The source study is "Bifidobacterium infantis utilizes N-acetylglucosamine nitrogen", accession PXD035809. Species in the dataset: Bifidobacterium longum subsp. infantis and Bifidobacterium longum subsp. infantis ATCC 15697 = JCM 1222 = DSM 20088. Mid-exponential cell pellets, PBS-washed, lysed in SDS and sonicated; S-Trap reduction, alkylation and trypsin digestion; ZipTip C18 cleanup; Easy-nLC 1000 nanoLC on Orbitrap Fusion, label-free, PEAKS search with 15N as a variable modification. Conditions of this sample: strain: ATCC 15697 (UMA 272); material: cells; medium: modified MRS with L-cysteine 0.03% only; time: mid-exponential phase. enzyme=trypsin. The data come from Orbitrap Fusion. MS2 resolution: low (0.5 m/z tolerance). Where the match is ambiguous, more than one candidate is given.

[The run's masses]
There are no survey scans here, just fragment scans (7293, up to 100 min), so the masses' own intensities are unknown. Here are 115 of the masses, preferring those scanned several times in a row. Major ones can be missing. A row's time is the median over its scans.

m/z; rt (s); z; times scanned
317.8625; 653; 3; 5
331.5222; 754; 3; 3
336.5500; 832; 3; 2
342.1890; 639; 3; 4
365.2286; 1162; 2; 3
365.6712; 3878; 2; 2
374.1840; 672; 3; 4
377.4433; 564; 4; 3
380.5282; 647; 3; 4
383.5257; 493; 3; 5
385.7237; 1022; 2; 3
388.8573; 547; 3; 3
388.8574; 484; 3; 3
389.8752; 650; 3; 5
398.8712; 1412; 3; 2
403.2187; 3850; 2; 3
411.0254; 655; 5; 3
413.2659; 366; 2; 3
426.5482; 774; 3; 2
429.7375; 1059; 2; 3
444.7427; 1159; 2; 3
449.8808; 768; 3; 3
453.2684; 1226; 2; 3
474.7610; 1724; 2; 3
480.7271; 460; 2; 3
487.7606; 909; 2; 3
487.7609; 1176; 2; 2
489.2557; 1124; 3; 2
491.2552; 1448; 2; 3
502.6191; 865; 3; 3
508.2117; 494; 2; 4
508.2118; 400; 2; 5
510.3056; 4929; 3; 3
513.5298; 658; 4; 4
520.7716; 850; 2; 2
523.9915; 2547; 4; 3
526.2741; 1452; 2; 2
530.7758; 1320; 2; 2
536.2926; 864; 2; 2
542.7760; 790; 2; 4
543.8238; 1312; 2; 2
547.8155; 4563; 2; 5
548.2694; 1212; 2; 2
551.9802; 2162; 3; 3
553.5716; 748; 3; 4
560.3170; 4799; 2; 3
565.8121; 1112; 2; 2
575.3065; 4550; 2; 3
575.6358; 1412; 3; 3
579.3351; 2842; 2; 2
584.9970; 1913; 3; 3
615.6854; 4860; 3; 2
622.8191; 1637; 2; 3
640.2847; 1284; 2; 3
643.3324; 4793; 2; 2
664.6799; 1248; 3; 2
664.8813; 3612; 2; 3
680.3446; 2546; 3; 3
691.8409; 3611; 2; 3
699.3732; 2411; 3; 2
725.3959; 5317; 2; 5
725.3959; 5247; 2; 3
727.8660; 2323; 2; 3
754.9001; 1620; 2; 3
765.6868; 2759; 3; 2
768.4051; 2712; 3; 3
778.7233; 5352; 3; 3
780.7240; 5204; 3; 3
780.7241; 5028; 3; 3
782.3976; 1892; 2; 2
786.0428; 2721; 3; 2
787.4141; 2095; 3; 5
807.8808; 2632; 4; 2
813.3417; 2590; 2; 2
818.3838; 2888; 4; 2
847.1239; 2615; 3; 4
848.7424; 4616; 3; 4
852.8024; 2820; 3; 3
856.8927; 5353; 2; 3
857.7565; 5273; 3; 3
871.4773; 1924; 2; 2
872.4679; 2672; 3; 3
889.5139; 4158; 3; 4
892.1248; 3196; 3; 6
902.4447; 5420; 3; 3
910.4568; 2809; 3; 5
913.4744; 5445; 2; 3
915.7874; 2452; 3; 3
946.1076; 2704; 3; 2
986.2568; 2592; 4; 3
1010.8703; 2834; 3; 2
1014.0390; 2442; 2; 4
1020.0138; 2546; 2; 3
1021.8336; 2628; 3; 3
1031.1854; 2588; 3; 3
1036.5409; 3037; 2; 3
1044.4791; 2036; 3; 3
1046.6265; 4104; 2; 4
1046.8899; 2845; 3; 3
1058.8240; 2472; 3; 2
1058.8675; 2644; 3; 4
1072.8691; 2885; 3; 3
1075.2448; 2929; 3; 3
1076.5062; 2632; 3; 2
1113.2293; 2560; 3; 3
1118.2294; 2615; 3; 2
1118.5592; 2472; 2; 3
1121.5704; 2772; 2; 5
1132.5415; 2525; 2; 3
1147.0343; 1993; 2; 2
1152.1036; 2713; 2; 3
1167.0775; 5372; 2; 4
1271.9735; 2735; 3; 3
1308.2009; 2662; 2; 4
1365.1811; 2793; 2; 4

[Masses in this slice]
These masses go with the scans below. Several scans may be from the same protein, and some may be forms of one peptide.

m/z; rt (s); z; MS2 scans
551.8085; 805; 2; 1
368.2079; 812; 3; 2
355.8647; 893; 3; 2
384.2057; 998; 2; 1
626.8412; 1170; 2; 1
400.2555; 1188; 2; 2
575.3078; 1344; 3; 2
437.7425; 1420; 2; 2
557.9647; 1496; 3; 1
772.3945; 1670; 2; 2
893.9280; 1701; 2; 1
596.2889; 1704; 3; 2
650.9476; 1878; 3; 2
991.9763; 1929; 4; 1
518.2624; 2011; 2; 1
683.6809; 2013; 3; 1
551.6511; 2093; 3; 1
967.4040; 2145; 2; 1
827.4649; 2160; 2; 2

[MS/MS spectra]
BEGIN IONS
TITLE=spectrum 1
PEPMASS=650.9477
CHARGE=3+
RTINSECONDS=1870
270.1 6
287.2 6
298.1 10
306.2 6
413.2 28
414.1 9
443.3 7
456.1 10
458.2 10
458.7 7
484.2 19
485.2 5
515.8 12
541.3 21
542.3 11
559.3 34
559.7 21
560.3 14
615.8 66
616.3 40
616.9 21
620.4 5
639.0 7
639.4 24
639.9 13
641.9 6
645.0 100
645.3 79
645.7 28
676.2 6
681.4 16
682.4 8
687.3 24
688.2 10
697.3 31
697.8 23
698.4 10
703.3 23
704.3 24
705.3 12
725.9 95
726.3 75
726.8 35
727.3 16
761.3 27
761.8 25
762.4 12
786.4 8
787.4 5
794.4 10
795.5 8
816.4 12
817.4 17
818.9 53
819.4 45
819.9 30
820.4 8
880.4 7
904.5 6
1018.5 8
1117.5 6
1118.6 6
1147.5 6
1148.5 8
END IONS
Possible sequences:
  QWDAGYISDEVDEHMR | confident, 99%
From: Fructose-6-phosphate phosphoketolase (Blon_1722, B7GSW8)
Annotated peaks: 287.2 [a2] | 298.1 [b2-NH3] | 306.2 [y2] | 413.2 [b3-NH3] | 414.1 [b3-NH3 isotope] | 443.3 [y3] | 458.2 [y7^2] | 484.2 [b4-NH3 or y12^3] | 515.8 [y8^2] | 541.3 [b5-NH3] | 559.3 [y9^2] | 615.8 [y10^2] | 645.0 [parent-H2O^3] | 681.4 [b12-H2O^2] | 687.3 [y5] | 688.2 [y5 isotope] | 697.3 [y11^2] | 703.3 [b6-H2O] | 704.3 [b6-NH3] | 705.3 [b6-NH3 isotope] | 725.9 [y12^2] | 761.3 [y13^2] | 786.4 [y6] | 816.4 [b7-H2O] | 817.4 [b7-NH3] | 818.9 [y14^2] | 904.5 [b8-NH3] | 1018.5 [b9-H2O] | 1117.5 [y9] | 1147.5 [b10-H2O] | 1148.5 [b10-NH3]

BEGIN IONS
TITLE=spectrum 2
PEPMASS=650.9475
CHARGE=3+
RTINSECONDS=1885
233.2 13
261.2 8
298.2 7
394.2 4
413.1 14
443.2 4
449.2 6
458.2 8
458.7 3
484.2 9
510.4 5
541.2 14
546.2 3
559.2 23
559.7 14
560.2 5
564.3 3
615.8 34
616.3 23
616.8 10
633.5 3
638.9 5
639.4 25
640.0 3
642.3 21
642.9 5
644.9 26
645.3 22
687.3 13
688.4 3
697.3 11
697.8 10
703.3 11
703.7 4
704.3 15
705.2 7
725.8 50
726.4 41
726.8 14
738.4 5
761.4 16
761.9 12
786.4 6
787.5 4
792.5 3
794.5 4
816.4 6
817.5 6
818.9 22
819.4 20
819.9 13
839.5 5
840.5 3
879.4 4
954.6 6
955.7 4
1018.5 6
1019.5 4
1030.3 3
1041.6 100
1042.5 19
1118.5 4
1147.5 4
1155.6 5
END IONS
Same precursor as scan 1 and at about the same time. Recurring here: that scan's y6, y7^2, y9^2, y10^2, y11^2, y12^2, y13^2 and y14^2.
Possible sequences:
  QWDAGYISDEVDEHMR | confident, 99%
From: Fructose-6-phosphate phosphoketolase (Blon_1722, B7GSW8)
Annotated peaks: 298.2 [b2-NH3] | 413.1 [b3-NH3] | 443.2 [y3] | 458.2 [y7^2] | 484.2 [b4-NH3 or y12^3] | 541.2 [b5-NH3] | 559.2 [y9^2] | 615.8 [y10^2] | 644.9 [parent-H2O^3] | 687.3 [y5] | 688.4 [y5 isotope] | 697.3 [y11^2] | 703.3 [b6-H2O] | 704.3 [b6-NH3] | 705.2 [b6-NH3 isotope] | 725.8 [y12^2] | 761.4 [y13^2] | 786.4 [y6] | 787.5 [y6 isotope] | 816.4 [b7-H2O] | 818.9 [y14^2] | 1018.5 [b9-H2O] | 1019.5 [b9-H2O isotope] | 1030.3 [y8] | 1147.5 [b10-H2O]

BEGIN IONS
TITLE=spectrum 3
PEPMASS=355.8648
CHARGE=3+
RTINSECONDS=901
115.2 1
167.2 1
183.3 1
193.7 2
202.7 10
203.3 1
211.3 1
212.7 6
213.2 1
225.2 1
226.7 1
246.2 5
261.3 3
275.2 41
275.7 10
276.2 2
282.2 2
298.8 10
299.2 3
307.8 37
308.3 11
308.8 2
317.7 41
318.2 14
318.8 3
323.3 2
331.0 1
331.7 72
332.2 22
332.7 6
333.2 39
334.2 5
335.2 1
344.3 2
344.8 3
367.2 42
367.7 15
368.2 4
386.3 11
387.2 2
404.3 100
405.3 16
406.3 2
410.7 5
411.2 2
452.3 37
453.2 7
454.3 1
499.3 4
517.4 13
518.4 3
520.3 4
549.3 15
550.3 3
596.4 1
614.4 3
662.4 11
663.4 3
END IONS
Possible sequences:
  SHQVPLASAR | confident, 99%
From: Fructose-6-phosphate phosphoketolase (Blon_1722, B7GSW8)
Annotated peaks: 202.7 [y4^2] | 246.2 [y2] | 275.2 [b5^2] | 298.8 [y6-H2O^2] | 307.8 [y6^2] | 331.7 [b6^2] | 333.2 [y3] | 367.2 [b7^2] | 386.3 [y4-H2O] | 387.2 [y4-H2O isotope] | 404.3 [y4] | 405.3 [y4 isotope] | 410.7 [b8^2] | 452.3 [b4] | 453.2 [b4 isotope] | 499.3 [y5-H2O] | 517.4 [y5] | 518.4 [y5 isotope] | 549.3 [b5] | 550.3 [b5 isotope] | 614.4 [y6] | 662.4 [b6] | 663.4 [b6 isotope]

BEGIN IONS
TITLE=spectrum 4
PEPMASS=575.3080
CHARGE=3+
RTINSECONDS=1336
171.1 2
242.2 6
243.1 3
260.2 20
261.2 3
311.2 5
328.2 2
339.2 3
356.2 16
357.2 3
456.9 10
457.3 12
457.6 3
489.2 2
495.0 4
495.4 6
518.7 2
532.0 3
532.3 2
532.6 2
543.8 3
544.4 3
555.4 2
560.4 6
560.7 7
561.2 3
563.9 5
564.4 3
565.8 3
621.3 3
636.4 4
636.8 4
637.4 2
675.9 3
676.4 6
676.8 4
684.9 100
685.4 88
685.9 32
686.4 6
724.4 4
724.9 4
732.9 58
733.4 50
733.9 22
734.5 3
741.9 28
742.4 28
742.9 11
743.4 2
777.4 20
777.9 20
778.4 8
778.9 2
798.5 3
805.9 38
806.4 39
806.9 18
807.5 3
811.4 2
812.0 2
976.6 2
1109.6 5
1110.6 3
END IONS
Possible sequences:
  IGANPNANGGVIRDDLK | probable, 90%
From: Fructose-6-phosphate phosphoketolase (Blon_1722, B7GSW8)
Annotated peaks: 171.1 [b2] | 260.2 [y2] | 339.2 [b4-NH3] | 356.2 [b4] | 457.3 [y13^3] | 543.8 [y10^2] | 621.3 [b7-NH3] | 636.4 [y12^2] | 684.9 [y13^2] | 732.9 [b15^2] | 741.9 [y14^2] | 777.4 [y15^2] | 805.9 [y16^2]

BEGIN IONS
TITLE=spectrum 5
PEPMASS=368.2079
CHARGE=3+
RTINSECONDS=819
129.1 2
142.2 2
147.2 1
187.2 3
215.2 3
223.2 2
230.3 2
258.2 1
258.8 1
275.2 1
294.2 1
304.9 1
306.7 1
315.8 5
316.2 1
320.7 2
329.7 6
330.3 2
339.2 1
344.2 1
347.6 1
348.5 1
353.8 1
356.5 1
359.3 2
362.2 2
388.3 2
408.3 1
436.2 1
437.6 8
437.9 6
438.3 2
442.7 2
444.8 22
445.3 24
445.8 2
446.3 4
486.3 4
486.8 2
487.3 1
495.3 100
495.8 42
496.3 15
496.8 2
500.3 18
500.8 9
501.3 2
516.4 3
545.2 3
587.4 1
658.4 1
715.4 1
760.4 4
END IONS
Possible sequences:
  ITKDEAGLQK | confident, 99%
From: Fructose-6-phosphate phosphoketolase (Blon_1722, B7GSW8)
Annotated peaks: 129.1 [y1-H2O] | 187.2 [a2] | 215.2 [b2] | 320.7 [b6-H2O^2] | 329.7 [b6^2] | 444.8 [y8^2] | 445.3 [y4] | 486.3 [y9-H2O^2] | 495.3 [y9^2] | 516.4 [y5] | 760.4 [y7]

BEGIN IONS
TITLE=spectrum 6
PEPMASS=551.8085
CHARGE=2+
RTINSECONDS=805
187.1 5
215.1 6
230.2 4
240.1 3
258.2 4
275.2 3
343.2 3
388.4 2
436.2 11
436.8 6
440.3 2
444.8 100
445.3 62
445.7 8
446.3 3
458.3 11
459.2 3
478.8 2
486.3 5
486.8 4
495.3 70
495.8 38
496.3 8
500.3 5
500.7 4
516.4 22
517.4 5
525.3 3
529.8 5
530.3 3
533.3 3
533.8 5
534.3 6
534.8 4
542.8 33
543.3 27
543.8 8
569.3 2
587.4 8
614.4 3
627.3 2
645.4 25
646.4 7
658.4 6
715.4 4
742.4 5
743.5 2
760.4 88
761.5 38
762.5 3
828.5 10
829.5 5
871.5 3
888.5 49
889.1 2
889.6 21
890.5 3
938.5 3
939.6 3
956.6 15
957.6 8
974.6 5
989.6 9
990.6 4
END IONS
The same neutral mass as scan 5, at another charge and at about the same time. The peaks in common include scan 5's b2, y4, y5, y7, y8^2 and y9^2.
Possible sequences:
  ITKDEAGLQK | confident, 99%
From: Fructose-6-phosphate phosphoketolase (Blon_1722, B7GSW8)
Annotated peaks: 187.1 [a2] | 215.1 [b2] | 258.2 [y2-NH3] | 275.2 [y2] | 343.2 [b3] | 388.4 [y3] | 440.3 [b4-H2O] | 444.8 [y8^2] | 445.3 [y4] | 458.3 [b4] | 459.2 [b4 isotope] | 495.3 [y9^2] | 516.4 [y5] | 517.4 [y5 isotope] | 542.8 [parent-H2O^2] | 569.3 [b5-H2O] | 587.4 [b5] | 627.3 [y6-H2O] | 645.4 [y6] | 646.4 [y6 isotope] | 658.4 [b6] | 715.4 [b7] | 742.4 [y7-H2O] | 760.4 [y7] | 761.5 [y7 isotope] | 828.5 [b8] | 829.5 [b8 isotope] | 871.5 [y8-NH3] | 888.5 [y8] | 938.5 [b9-H2O] | 939.6 [b9-NH3] | 956.6 [b9] | 957.6 [b9 isotope] | 989.6 [y9] | 990.6 [y9 isotope]

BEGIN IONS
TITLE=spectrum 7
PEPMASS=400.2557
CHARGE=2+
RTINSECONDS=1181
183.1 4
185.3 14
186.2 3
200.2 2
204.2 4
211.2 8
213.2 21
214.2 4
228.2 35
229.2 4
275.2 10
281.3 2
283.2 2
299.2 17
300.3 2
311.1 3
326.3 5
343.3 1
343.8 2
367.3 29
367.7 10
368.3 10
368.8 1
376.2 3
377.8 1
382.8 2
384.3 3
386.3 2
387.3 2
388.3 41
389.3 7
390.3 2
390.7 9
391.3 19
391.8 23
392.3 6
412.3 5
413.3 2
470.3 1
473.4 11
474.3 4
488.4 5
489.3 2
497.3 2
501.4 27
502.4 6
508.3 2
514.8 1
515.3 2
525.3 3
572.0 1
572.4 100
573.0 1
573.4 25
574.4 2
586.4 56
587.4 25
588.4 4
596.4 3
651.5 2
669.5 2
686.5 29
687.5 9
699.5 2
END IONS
Possible sequences:
  INAIIAGK | confident, 99%
From: Fructose-6-phosphate phosphoketolase (Blon_1722, B7GSW8)
Annotated peaks: 200.2 [a2] | 204.2 [y2] | 211.2 [b2-NH3] | 228.2 [b2] | 275.2 [y3] | 281.3 [b3-H2O] | 299.2 [b3] | 343.8 [y7^2] | 384.3 [a4] | 388.3 [y4] | 389.3 [y4 isotope] | 391.3 [parent-H2O^2] | 412.3 [b4] | 413.3 [b4 isotope] | 501.4 [y5] | 502.4 [y5 isotope] | 508.3 [b5-NH3] | 525.3 [b5] | 572.4 [y6] | 596.4 [b6] | 669.5 [y7-NH3] | 686.5 [y7] | 687.5 [y7 isotope]

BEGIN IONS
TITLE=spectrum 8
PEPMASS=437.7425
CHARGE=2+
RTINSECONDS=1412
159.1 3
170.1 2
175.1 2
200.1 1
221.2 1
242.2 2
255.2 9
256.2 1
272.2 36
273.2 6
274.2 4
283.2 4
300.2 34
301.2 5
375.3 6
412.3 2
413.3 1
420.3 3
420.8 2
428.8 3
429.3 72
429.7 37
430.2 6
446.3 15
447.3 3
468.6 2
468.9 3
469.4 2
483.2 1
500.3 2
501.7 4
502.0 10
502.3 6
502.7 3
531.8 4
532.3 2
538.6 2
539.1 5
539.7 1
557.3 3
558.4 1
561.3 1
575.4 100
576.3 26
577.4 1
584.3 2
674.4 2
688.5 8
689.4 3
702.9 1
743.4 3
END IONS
Possible sequences:
  WLEATVR | confident, 99%
From: Fructose-6-phosphate phosphoketolase (Blon_1722, B7GSW8)
Annotated peaks: 175.1 [y1] | 272.2 [a2] | 274.2 [y2] | 283.2 [b2-NH3] | 300.2 [b2] | 375.3 [y3] | 412.3 [b3-NH3] | 428.8 [parent-H2O^2] | 429.7 [parent-NH3^2] | 446.3 [y4] | 447.3 [y4 isotope] | 500.3 [b4] | 557.3 [y5-H2O] | 575.4 [y5] | 576.3 [y5 isotope] | 688.5 [y6] | 689.4 [y6 isotope]

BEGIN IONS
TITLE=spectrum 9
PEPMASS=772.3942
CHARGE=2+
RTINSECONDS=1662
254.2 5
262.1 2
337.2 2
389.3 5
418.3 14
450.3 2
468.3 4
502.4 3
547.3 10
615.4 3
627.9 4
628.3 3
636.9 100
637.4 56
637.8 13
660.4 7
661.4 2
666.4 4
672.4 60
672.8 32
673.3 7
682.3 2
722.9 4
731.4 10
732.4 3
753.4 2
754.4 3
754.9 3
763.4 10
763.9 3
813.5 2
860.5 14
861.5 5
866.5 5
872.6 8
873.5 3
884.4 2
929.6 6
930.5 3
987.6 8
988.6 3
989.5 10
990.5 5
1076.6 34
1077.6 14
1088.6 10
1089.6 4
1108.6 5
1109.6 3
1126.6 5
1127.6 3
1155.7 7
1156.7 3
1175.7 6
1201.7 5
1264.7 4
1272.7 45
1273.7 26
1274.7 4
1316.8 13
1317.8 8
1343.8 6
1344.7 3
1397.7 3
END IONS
Possible sequences:
  LSAPVSEEALEGVDK | confident, 99%
From: Fructose-6-phosphate phosphoketolase (Blon_1722, B7GSW8)
Annotated peaks: 254.2 [b3-H2O] | 262.1 [y2] | 418.3 [y4] | 450.3 [b5-H2O] | 468.3 [b5] | 547.3 [y5] | 636.9 [y12^2] | 660.4 [y6] | 661.4 [y6 isotope] | 666.4 [b7-H2O] | 672.4 [y13^2] | 731.4 [y7] | 732.4 [y7 isotope] | 763.4 [parent-H2O^2] | 813.5 [b8] | 860.5 [y8] | 861.5 [y8 isotope] | 866.5 [b9-H2O] | 884.4 [b9] | 989.5 [y9] | 990.5 [y9 isotope] | 1076.6 [y10] | 1077.6 [y10 isotope] | 1108.6 [b11-H2O] | 1109.6 [b11-H2O isotope] | 1126.6 [b11] | 1127.6 [b11 isotope] | 1155.7 [a12] | 1175.7 [y11] | 1264.7 [b13-H2O] | 1272.7 [y12] | 1273.7 [y12 isotope] | 1343.8 [y13] | 1344.7 [y13 isotope] | 1397.7 [b14]

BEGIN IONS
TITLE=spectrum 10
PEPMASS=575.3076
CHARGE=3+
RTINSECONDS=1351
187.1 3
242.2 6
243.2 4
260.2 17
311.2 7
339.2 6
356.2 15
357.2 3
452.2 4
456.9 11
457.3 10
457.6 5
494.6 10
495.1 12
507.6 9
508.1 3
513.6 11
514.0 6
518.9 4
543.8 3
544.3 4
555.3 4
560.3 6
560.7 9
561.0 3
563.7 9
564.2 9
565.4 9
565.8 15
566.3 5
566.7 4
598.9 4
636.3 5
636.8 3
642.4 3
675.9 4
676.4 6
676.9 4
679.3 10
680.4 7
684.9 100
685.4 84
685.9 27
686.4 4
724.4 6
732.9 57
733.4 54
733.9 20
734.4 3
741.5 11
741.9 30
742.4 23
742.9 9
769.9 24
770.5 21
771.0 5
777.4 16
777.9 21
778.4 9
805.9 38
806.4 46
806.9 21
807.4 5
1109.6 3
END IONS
The same precursor as scan 4 and at about the same time. Shared peaks include scan 4's y2, y10^2, y12^2, y13^2, y13^3, y14^2, y15^2 and y16^2.
Possible sequences:
  IGANPNANGGVIRDDLK | probable, 90%
From: Fructose-6-phosphate phosphoketolase (Blon_1722, B7GSW8)
Annotated peaks: 260.2 [y2] | 339.2 [b4-NH3] | 356.2 [b4] | 457.3 [y13^3] | 495.1 [y14^3] | 543.8 [y10^2] | 636.3 [y12^2] | 684.9 [y13^2] | 732.9 [b15^2] | 741.5 [y6-H2O] | 741.9 [y14^2] | 777.4 [y15^2] | 805.9 [y16^2]

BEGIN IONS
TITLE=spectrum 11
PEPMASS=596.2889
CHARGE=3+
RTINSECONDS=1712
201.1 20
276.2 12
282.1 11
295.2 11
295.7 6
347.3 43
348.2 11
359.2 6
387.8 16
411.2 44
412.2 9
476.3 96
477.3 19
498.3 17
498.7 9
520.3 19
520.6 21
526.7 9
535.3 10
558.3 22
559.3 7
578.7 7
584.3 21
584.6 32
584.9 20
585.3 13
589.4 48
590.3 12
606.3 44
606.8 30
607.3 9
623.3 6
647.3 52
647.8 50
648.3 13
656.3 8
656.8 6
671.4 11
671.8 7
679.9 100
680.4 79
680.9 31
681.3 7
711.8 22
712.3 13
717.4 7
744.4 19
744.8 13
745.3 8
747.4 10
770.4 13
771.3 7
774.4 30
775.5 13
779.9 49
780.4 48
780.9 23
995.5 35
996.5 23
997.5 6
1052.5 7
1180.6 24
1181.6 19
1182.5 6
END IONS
Possible sequences:
  EVAEFGHGWGQLEATR | confident, 99%
From: Fructose-6-phosphate phosphoketolase (Blon_1722, B7GSW8)
Annotated peaks: 201.1 [a2] | 276.2 [y2] | 282.1 [b3-H2O] | 295.2 [y5^2] | 347.3 [y3] | 359.2 [y6^2] | 387.8 [y7^2] | 411.2 [b4-H2O] | 412.2 [b4-H2O isotope] | 476.3 [y4] | 477.3 [y4 isotope] | 498.3 [b9-H2O^2] | 520.6 [y14^3] | 526.7 [b10-H2O^2] | 558.3 [b5-H2O] | 559.3 [b5-H2O isotope] | 589.4 [y5] | 590.3 [y5 isotope] | 606.3 [y11^2] | 647.3 [b12-H2O^2] | 656.3 [b12^2] | 679.9 [y12^2] | 711.8 [b13-H2O^2] | 717.4 [y6] | 744.4 [y13^2] | 747.4 [b14-H2O^2] | 770.4 [b7] | 771.3 [b7 isotope] | 774.4 [y7] | 775.5 [y7 isotope] | 779.9 [y14^2] | 1052.5 [b10-H2O] | 1180.6 [b11-H2O] | 1181.6 [b11-H2O isotope]

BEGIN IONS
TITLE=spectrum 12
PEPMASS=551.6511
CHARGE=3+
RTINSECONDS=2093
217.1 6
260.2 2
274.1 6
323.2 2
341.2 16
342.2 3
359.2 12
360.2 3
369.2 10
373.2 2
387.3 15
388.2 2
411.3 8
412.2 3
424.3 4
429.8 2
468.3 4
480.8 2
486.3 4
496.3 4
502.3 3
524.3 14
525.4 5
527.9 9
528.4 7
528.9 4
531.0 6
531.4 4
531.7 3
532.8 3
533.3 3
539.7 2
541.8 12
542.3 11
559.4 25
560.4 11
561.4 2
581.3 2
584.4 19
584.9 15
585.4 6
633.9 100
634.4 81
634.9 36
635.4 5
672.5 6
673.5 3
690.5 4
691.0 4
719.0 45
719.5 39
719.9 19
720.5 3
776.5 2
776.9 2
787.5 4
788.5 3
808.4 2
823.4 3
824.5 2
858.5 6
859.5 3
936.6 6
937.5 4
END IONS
Possible sequences:
  TDGIVLPILHLNGYK | confident, 99%
From: Fructose-6-phosphate phosphoketolase (Blon_1722, B7GSW8)
Annotated peaks: 217.1 [b2] | 274.1 [b3] | 359.2 [a4] | 369.2 [b4-H2O] | 387.3 [b4] | 388.2 [b4 isotope] | 468.3 [b5-H2O] | 486.3 [b5] | 527.9 [y9^2] | 581.3 [b6-H2O] | 584.4 [y10^2] | 633.9 [y11^2] | 672.5 [b13^2] | 690.5 [y12^2] | 719.0 [y13^2] | 776.5 [y14^2]

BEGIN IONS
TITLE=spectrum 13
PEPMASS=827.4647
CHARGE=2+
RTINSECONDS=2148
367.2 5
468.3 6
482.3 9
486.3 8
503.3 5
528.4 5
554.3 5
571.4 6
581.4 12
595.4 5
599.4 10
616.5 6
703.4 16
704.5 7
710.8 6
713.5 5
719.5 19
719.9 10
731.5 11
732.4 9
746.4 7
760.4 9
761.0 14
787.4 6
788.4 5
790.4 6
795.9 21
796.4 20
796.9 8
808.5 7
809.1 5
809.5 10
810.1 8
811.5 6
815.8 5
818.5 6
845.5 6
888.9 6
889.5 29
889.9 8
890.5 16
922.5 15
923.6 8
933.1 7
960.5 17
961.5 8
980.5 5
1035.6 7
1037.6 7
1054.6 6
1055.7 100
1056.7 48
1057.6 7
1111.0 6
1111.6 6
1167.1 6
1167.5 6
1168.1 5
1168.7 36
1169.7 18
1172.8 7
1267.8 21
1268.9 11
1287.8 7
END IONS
Possible sequences:
  TDGIVLPILHLN[Deamidated]GYK | confident, 99%
From: Fructose-6-phosphate phosphoketolase (Blon_1722, B7GSW8)
Annotated peaks: 367.2 [y3] | 468.3 [b5-H2O] | 482.3 [y4] | 486.3 [b5] | 528.4 [y9^2] | 571.4 [a6] | 581.4 [b6-H2O] | 595.4 [y5] | 599.4 [b6] | 719.5 [y13^2] | 732.4 [y6] | 809.5 [b8] | 818.5 [parent-H2O^2] | 845.5 [y7] | 922.5 [b9] | 923.6 [b9 isotope] | 1037.6 [y9-H2O] | 1055.7 [y9] | 1056.7 [y9 isotope] | 1168.7 [y10] | 1169.7 [y10 isotope] | 1172.8 [b11] | 1267.8 [y11] | 1268.9 [y11 isotope] | 1287.8 [b12]

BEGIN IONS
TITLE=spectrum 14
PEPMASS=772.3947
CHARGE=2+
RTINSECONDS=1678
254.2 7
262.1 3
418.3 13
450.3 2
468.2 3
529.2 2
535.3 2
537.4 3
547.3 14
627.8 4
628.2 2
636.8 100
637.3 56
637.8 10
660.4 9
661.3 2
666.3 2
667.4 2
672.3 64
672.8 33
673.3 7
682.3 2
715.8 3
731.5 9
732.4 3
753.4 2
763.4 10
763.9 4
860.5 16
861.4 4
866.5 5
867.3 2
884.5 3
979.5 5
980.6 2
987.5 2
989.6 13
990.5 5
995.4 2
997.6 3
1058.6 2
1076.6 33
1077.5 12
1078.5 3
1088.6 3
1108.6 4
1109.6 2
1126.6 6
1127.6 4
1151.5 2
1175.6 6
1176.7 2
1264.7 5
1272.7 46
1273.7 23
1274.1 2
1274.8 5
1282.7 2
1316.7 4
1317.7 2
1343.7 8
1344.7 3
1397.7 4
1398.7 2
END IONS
Same precursor as scan 9 and at about the same time. Shared peaks include scan 9's y8, y9, y10, y11, y12, y12^2, y13 and y13^2.
Possible sequences:
  LSAPVSEEALEGVDK | confident, 99%
From: Fructose-6-phosphate phosphoketolase (Blon_1722, B7GSW8)
Annotated peaks: 254.2 [b3-H2O] | 262.1 [y2] | 418.3 [y4] | 450.3 [b5-H2O] | 468.2 [b5] | 537.4 [b6-H2O] | 547.3 [y5] | 636.8 [y12^2] | 660.4 [y6] | 661.3 [y6 isotope] | 667.4 [b7-NH3] | 672.3 [y13^2] | 715.8 [y14^2] | 731.5 [y7] | 732.4 [y7 isotope] | 763.4 [parent-H2O^2] | 860.5 [y8] | 861.4 [y8 isotope] | 866.5 [b9-H2O] | 867.3 [b9-H2O isotope] | 884.5 [b9] | 979.5 [b10-H2O] | 989.6 [y9] | 990.5 [y9 isotope] | 997.6 [b10] | 1058.6 [y10-H2O] | 1076.6 [y10] | 1077.5 [y10 isotope] | 1108.6 [b11-H2O] | 1109.6 [b11-H2O isotope] | 1126.6 [b11] | 1127.6 [b11 isotope] | 1175.6 [y11] | 1176.7 [y11 isotope] | 1264.7 [b13-H2O] | 1272.7 [y12] | 1273.7 [y12 isotope] | 1282.7 [b13] | 1343.7 [y13] | 1344.7 [y13 isotope] | 1397.7 [b14] | 1398.7 [b14 isotope]

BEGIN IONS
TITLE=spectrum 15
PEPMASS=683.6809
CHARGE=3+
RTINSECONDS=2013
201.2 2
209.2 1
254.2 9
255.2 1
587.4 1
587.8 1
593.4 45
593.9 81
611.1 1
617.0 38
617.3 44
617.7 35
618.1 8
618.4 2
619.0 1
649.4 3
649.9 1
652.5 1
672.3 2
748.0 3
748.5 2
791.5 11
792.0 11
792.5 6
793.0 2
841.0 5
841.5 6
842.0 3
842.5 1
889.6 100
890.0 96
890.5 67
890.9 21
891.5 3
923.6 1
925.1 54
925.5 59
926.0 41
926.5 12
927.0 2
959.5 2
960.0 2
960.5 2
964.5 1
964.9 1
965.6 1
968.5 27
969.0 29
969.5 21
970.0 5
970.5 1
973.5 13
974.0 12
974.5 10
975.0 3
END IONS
Compared with scan 14, this peptide measures about 505.25 Da heavier. Shifted by that mass, divided by the ion's charge: that scan's y12^2 to 889.6 (y15^2 here), y13^2 to 925.1 (y16^2 here), y14^2 to 968.5 (y17^2 here).
Possible sequences:
  LSAPVSEEALEGVDKYWR | confident, 99%
From: Fructose-6-phosphate phosphoketolase (Blon_1722, B7GSW8)
Annotated peaks: 254.2 [b3-H2O] | 593.4 [y15^3] | 617.3 [y16^3] | 748.0 [y12^2] | 791.5 [y13^2] | 841.0 [y14^2] | 889.6 [y15^2] | 925.1 [y16^2] | 968.5 [y17^2]

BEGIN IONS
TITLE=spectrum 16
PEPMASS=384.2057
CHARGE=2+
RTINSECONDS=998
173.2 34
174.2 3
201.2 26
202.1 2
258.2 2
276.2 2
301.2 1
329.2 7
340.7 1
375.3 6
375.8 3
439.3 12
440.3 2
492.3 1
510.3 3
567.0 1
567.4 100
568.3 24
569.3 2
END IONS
Possible sequences:
  SLGAYTR | confident, 99%
From: Fructose-6-phosphate phosphoketolase (Blon_1722, B7GSW8)
Annotated peaks: 173.2 [a2] | 201.2 [b2] | 276.2 [y2] | 329.2 [b4] | 375.3 [parent-H2O^2] | 439.3 [y3] | 440.3 [y3 isotope] | 510.3 [y4] | 567.4 [y5] | 568.3 [y5 isotope]

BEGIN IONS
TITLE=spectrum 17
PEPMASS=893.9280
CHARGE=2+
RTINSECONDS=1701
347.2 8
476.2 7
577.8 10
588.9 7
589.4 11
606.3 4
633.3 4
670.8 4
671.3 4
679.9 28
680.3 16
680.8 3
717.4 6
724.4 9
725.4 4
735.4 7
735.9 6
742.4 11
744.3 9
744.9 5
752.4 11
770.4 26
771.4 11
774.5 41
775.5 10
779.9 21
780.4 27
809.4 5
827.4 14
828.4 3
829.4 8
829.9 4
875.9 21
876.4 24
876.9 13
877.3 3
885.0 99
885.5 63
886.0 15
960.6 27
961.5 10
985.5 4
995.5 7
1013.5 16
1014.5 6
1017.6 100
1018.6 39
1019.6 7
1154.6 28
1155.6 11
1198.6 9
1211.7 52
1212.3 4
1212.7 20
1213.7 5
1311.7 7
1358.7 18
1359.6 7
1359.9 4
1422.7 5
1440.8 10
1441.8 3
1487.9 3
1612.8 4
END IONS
The same neutral mass as scan 11, in a different charge state and at about the same time. Shared peaks include scan 11's y4, y5, y6, y7, y11^2, y12^2, y13^2 and y14^2.
Possible sequences:
  EVAEFGHGWGQLEATR | confident, 99%
From: Fructose-6-phosphate phosphoketolase (Blon_1722, B7GSW8)
Annotated peaks: 347.2 [y3] | 476.2 [y4] | 577.8 [y10^2] | 589.4 [y5] | 606.3 [y11^2] | 633.3 [b6] | 670.8 [y12-H2O^2] | 679.9 [y12^2] | 717.4 [y6] | 735.4 [y13-H2O^2] | 742.4 [a7] | 744.3 [y13^2] | 752.4 [b7-H2O] | 770.4 [b7] | 771.4 [b7 isotope] | 774.5 [y7] | 775.5 [y7 isotope] | 779.9 [y14^2] | 809.4 [b8-H2O] | 827.4 [b8] | 828.4 [b8 isotope] | 829.4 [y15^2] | 885.0 [parent-H2O^2] | 960.6 [y8] | 961.5 [y8 isotope] | 985.5 [a9] | 995.5 [b9-H2O] | 1013.5 [b9] | 1014.5 [b9 isotope] | 1017.6 [y9] | 1018.6 [y9 isotope] | 1154.6 [y10] | 1155.6 [y10 isotope] | 1198.6 [b11] | 1211.7 [y11] | 1311.7 [b12] | 1358.7 [y12] | 1359.6 [y12 isotope] | 1422.7 [b13-H2O] | 1440.8 [b13] | 1441.8 [b13 isotope] | 1487.9 [y13] | 1612.8 [b15]

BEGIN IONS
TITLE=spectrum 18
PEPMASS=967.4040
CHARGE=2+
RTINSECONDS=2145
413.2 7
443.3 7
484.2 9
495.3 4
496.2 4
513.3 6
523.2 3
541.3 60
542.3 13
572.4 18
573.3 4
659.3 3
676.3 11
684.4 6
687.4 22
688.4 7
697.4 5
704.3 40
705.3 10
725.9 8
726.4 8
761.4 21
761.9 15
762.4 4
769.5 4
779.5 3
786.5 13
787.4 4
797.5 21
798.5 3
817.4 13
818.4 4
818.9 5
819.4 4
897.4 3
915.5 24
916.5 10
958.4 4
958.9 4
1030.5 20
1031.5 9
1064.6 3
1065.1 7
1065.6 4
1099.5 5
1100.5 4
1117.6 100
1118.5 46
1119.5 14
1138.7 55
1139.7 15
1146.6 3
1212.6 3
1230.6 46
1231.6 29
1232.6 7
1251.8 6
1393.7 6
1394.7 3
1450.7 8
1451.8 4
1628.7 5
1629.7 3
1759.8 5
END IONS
Against scan 2, the neutral mass is about 17.03 Da lighter. Recurring here: that scan's y3, y5, y6, y8, y11^2, y12^2, y13^2 and y14^2.
Possible sequences:
  [Gln->pyro-Glu]-QWDAGYISDEVDEHMR | confident, 99%
From: Fructose-6-phosphate phosphoketolase (Blon_1722, B7GSW8)
Annotated peaks: 413.2 [b3] | 443.3 [y3] | 484.2 [b4] | 513.3 [a5] | 523.2 [b5-H2O] | 541.3 [b5] | 542.3 [b5 isotope] | 572.4 [y4] | 573.3 [y4 isotope] | 676.3 [a6] | 687.4 [y5] | 688.4 [y5 isotope] | 697.4 [y11^2] | 704.3 [b6] | 705.3 [b6 isotope] | 725.9 [y12^2] | 761.4 [y13^2] | 769.5 [y6-NH3] | 786.5 [y6] | 787.4 [y6 isotope] | 817.4 [b7] | 818.4 [b7 isotope] | 818.9 [y14^2] | 897.4 [y7-H2O] | 915.5 [y7] | 916.5 [y7 isotope] | 958.4 [parent-H2O^2] | 1030.5 [y8] | 1031.5 [y8 isotope] | 1099.5 [y9-H2O] | 1117.6 [y9] | 1118.5 [y9 isotope] | 1212.6 [y10-H2O] | 1230.6 [y10] | 1231.6 [y10 isotope] | 1393.7 [y11] | 1394.7 [y11 isotope] | 1450.7 [y12] | 1451.8 [y12 isotope] | 1628.7 [b14] | 1629.7 [b14 isotope] | 1759.8 [b15]

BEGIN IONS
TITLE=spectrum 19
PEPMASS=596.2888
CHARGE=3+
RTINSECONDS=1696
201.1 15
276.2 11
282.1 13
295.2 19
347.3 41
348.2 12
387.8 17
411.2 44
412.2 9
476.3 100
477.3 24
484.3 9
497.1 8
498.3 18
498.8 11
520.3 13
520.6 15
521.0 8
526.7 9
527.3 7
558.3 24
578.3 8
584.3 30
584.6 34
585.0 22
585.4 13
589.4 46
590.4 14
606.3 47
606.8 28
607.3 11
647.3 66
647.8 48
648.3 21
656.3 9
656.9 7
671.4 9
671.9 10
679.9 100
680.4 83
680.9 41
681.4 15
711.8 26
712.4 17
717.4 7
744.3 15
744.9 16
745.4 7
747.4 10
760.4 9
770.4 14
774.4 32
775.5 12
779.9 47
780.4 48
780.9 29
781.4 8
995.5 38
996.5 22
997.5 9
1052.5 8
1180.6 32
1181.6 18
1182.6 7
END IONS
Same precursor as scan 11 and at about the same time. The peaks in common include that scan's y6, y7, y7^2, y11^2, y12^2, y13^2, y14^2 and y14^3.
Possible sequences:
  EVAEFGHGWGQLEATR | confident, 99%
From: Fructose-6-phosphate phosphoketolase (Blon_1722, B7GSW8)
Annotated peaks: 201.1 [a2] | 276.2 [y2] | 282.1 [b3-H2O] | 295.2 [y5^2] | 347.3 [y3] | 387.8 [y7^2] | 411.2 [b4-H2O] | 412.2 [b4-H2O isotope] | 476.3 [y4] | 477.3 [y4 isotope] | 498.3 [b9-H2O^2] | 520.6 [y14^3] | 526.7 [b10-H2O^2] | 558.3 [b5-H2O] | 589.4 [y5] | 590.4 [y5 isotope] | 606.3 [y11^2] | 647.3 [b12-H2O^2] | 656.3 [b12^2] | 679.9 [y12^2] | 711.8 [b13-H2O^2] | 717.4 [y6] | 744.3 [y13^2] | 747.4 [b14-H2O^2] | 770.4 [b7] | 774.4 [y7] | 775.5 [y7 isotope] | 779.9 [y14^2] | 1052.5 [b10-H2O]

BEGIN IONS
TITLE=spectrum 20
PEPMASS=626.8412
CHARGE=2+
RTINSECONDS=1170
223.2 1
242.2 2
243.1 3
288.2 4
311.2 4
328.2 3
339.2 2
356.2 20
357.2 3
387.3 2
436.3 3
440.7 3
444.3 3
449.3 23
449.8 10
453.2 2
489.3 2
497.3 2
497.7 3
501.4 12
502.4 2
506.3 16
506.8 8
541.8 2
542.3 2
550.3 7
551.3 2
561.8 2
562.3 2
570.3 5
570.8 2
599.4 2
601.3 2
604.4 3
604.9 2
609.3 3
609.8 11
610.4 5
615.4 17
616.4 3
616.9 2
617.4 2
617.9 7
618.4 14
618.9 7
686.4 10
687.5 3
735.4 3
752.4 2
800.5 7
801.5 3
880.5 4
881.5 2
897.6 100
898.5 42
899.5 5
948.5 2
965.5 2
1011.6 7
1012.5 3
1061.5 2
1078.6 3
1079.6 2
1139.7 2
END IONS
Compared with scan 10, this peptide measures about 471.23 Da lighter. Recurring here: scan 10's b4. Moved by the same mass, divided by the ion's charge: that scan's y13^2 to 449.3 (y9^2 here), y14^2 to 506.3 (y10^2 here), y15^2 to 541.8 (y11^2 here), y16^2 to 570.3 (y12^2 here).
Possible sequences:
  IGANPNANGGVIR | confident, 99%
From: Fructose-6-phosphate phosphoketolase (Blon_1722, B7GSW8)
Annotated peaks: 242.2 [b3] | 288.2 [y2] | 328.2 [a4] | 339.2 [b4-NH3] | 356.2 [b4] | 357.2 [b4 isotope] | 387.3 [y3] | 436.3 [b5-NH3] | 444.3 [y4] | 449.3 [y9^2] | 453.2 [b5] | 501.4 [y5] | 502.4 [y5 isotope] | 506.3 [y10^2] | 541.8 [y11^2] | 550.3 [b6-NH3] | 551.3 [b6-NH3 isotope] | 570.3 [y12^2] | 610.4 [a7] | 615.4 [y6] | 616.4 [y6 isotope] | 617.9 [parent-H2O^2] | 686.4 [y7] | 687.5 [y7 isotope] | 735.4 [b8-NH3] | 752.4 [b8] | 800.5 [y8] | 801.5 [y8 isotope] | 880.5 [y9-NH3] | 881.5 [y9-NH3 isotope] | 897.6 [y9] | 898.5 [y9 isotope] | 948.5 [b11-NH3] | 965.5 [b11] | 1011.6 [y10] | 1012.5 [y10 isotope] | 1061.5 [b12-NH3] | 1078.6 [b12] | 1079.6 [b12 isotope]

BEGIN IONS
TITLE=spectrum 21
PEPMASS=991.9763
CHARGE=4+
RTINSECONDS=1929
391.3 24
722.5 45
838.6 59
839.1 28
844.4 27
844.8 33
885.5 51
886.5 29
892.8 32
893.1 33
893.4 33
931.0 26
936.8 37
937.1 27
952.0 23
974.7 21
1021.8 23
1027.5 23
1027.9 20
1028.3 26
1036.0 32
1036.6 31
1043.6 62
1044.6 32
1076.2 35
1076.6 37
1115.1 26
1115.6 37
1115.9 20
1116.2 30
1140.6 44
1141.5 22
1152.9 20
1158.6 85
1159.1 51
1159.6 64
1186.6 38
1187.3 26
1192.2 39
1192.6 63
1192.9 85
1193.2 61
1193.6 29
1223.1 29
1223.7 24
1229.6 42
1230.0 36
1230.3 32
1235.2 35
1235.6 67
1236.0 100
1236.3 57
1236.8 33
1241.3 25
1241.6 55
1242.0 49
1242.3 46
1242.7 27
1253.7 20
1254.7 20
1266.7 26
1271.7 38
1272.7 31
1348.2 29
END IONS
Possible sequences:
  FIADHGQNTVIIMGPGHGGPAGTSQSYLDGTYTETFPK | probable, 90%
From: Fructose-6-phosphate phosphoketolase (Blon_1722, B7GSW8)
Annotated peaks: 391.3 [y3] | 722.5 [y6] | 844.8 [b26^3] | 885.5 [y7] | 886.5 [y7 isotope] | 936.8 [b28^3] | 952.0 [b19^2] | 1028.3 [y30^3] | 1036.0 [b21^2] | 1043.6 [y9] | 1044.6 [y9 isotope] | 1115.1 [b23^2] | 1158.6 [y10] | 1192.6 [b35^3] | 1236.0 [y36^3] | 1241.6 [b36^3] | 1253.7 [y11-H2O] | 1271.7 [y11] | 1272.7 [y11 isotope]

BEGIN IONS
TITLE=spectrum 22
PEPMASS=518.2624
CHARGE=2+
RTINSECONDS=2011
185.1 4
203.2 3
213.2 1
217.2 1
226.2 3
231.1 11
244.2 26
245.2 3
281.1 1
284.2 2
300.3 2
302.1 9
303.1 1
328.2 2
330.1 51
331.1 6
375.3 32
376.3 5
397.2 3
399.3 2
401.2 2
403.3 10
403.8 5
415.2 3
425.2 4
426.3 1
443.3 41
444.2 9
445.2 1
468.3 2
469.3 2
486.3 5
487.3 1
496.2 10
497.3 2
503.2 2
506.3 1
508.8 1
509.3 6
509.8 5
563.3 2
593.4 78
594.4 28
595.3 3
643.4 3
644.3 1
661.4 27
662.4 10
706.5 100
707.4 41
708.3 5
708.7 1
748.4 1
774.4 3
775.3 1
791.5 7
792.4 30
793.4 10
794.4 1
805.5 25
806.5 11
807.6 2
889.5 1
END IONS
Possible sequences:
  DDVLAFMPK | confident, 99%
From: Fructose-6-phosphate phosphoketolase (Blon_1722, B7GSW8)
Annotated peaks: 203.2 [a2] | 226.2 [y2-H2O] | 231.1 [b2] | 244.2 [y2] | 302.1 [a3] | 330.1 [b3] | 375.3 [y3] | 376.3 [y3 isotope] | 403.3 [y7^2] | 415.2 [a4] | 425.2 [b4-H2O] | 426.3 [b4-H2O isotope] | 443.3 [b4] | 444.2 [b4 isotope] | 486.3 [a5] | 496.2 [b5-H2O] | 497.3 [b5-H2O isotope] | 509.3 [parent-H2O^2] | 593.4 [y5] | 594.4 [y5 isotope] | 643.4 [b6-H2O] | 644.3 [b6-H2O isotope] | 661.4 [b6] | 662.4 [b6 isotope] | 706.5 [y6] | 707.4 [y6 isotope] | 774.4 [b7-H2O] | 775.3 [b7-H2O isotope] | 792.4 [b7] | 793.4 [b7 isotope] | 805.5 [y7] | 806.5 [y7 isotope]

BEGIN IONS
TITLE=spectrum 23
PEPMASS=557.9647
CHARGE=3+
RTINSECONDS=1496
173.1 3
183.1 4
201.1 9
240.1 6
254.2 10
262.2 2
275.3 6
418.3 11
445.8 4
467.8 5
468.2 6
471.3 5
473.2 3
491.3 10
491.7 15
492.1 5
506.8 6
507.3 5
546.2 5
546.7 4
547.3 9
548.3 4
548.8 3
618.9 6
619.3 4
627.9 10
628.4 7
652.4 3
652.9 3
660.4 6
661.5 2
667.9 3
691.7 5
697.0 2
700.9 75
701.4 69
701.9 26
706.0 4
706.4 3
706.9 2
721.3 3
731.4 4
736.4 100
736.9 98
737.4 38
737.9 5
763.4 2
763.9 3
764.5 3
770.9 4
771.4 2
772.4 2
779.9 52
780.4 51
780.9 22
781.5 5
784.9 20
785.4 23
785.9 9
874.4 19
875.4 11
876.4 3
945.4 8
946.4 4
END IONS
Possible sequences: not identified

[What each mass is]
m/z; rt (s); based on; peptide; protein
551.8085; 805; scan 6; ITKDEAGLQK; Fructose-6-phosphate phosphoketolase (B7GSW8)
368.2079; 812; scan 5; ITKDEAGLQK; Fructose-6-phosphate phosphoketolase (B7GSW8)
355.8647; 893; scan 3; SHQVPLASAR; Fructose-6-phosphate phosphoketolase (B7GSW8)
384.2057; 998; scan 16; SLGAYTR; Fructose-6-phosphate phosphoketolase (B7GSW8)
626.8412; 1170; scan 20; IGANPNANGGVIR; Fructose-6-phosphate phosphoketolase (B7GSW8)
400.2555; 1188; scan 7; INAIIAGK; Fructose-6-phosphate phosphoketolase (B7GSW8)
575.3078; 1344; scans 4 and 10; IGANPNANGGVIRDDLK; Fructose-6-phosphate phosphoketolase (B7GSW8)
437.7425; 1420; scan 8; WLEATVR; Fructose-6-phosphate phosphoketolase (B7GSW8)
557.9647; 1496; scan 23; unknown; -
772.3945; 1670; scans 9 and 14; LSAPVSEEALEGVDK; Fructose-6-phosphate phosphoketolase (B7GSW8)
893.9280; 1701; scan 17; EVAEFGHGWGQLEATR; Fructose-6-phosphate phosphoketolase (B7GSW8)
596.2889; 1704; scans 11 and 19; EVAEFGHGWGQLEATR; Fructose-6-phosphate phosphoketolase (B7GSW8)
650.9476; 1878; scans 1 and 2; QWDAGYISDEVDEHMR; Fructose-6-phosphate phosphoketolase (B7GSW8)
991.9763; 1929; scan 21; FIADHGQNTVIIMGPGHGGPAGTSQSYLDGTYTETFPK; Fructose-6-phosphate phosphoketolase (B7GSW8)
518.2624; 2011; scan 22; DDVLAFMPK; Fructose-6-phosphate phosphoketolase (B7GSW8)
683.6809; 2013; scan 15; LSAPVSEEALEGVDKYWR; Fructose-6-phosphate phosphoketolase (B7GSW8)
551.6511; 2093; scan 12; TDGIVLPILHLNGYK; Fructose-6-phosphate phosphoketolase (B7GSW8)
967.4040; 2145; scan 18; [Gln->pyro-Glu]-QWDAGYISDEVDEHMR; Fructose-6-phosphate phosphoketolase (B7GSW8)
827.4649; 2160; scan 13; TDGIVLPILHLN[Deamidated]GYK; Fructose-6-phosphate phosphoketolase (B7GSW8)

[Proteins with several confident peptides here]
- Scans 1, 2, 3, 4, 5, 6, 7, 8, 9, 10, 11, 12, 13, 14, 15, 16, 17, 18, 19, 20, 21 and 22: 14 peptides of Fructose-6-phosphate phosphoketolase (Blon_1722, B7GSW8). These scans cover residues 13-30, 81-128, 204-218, 319-328, 358-366, 371-387, 398-420, 453-468, 518-524 and 598-605 of its 825 residues.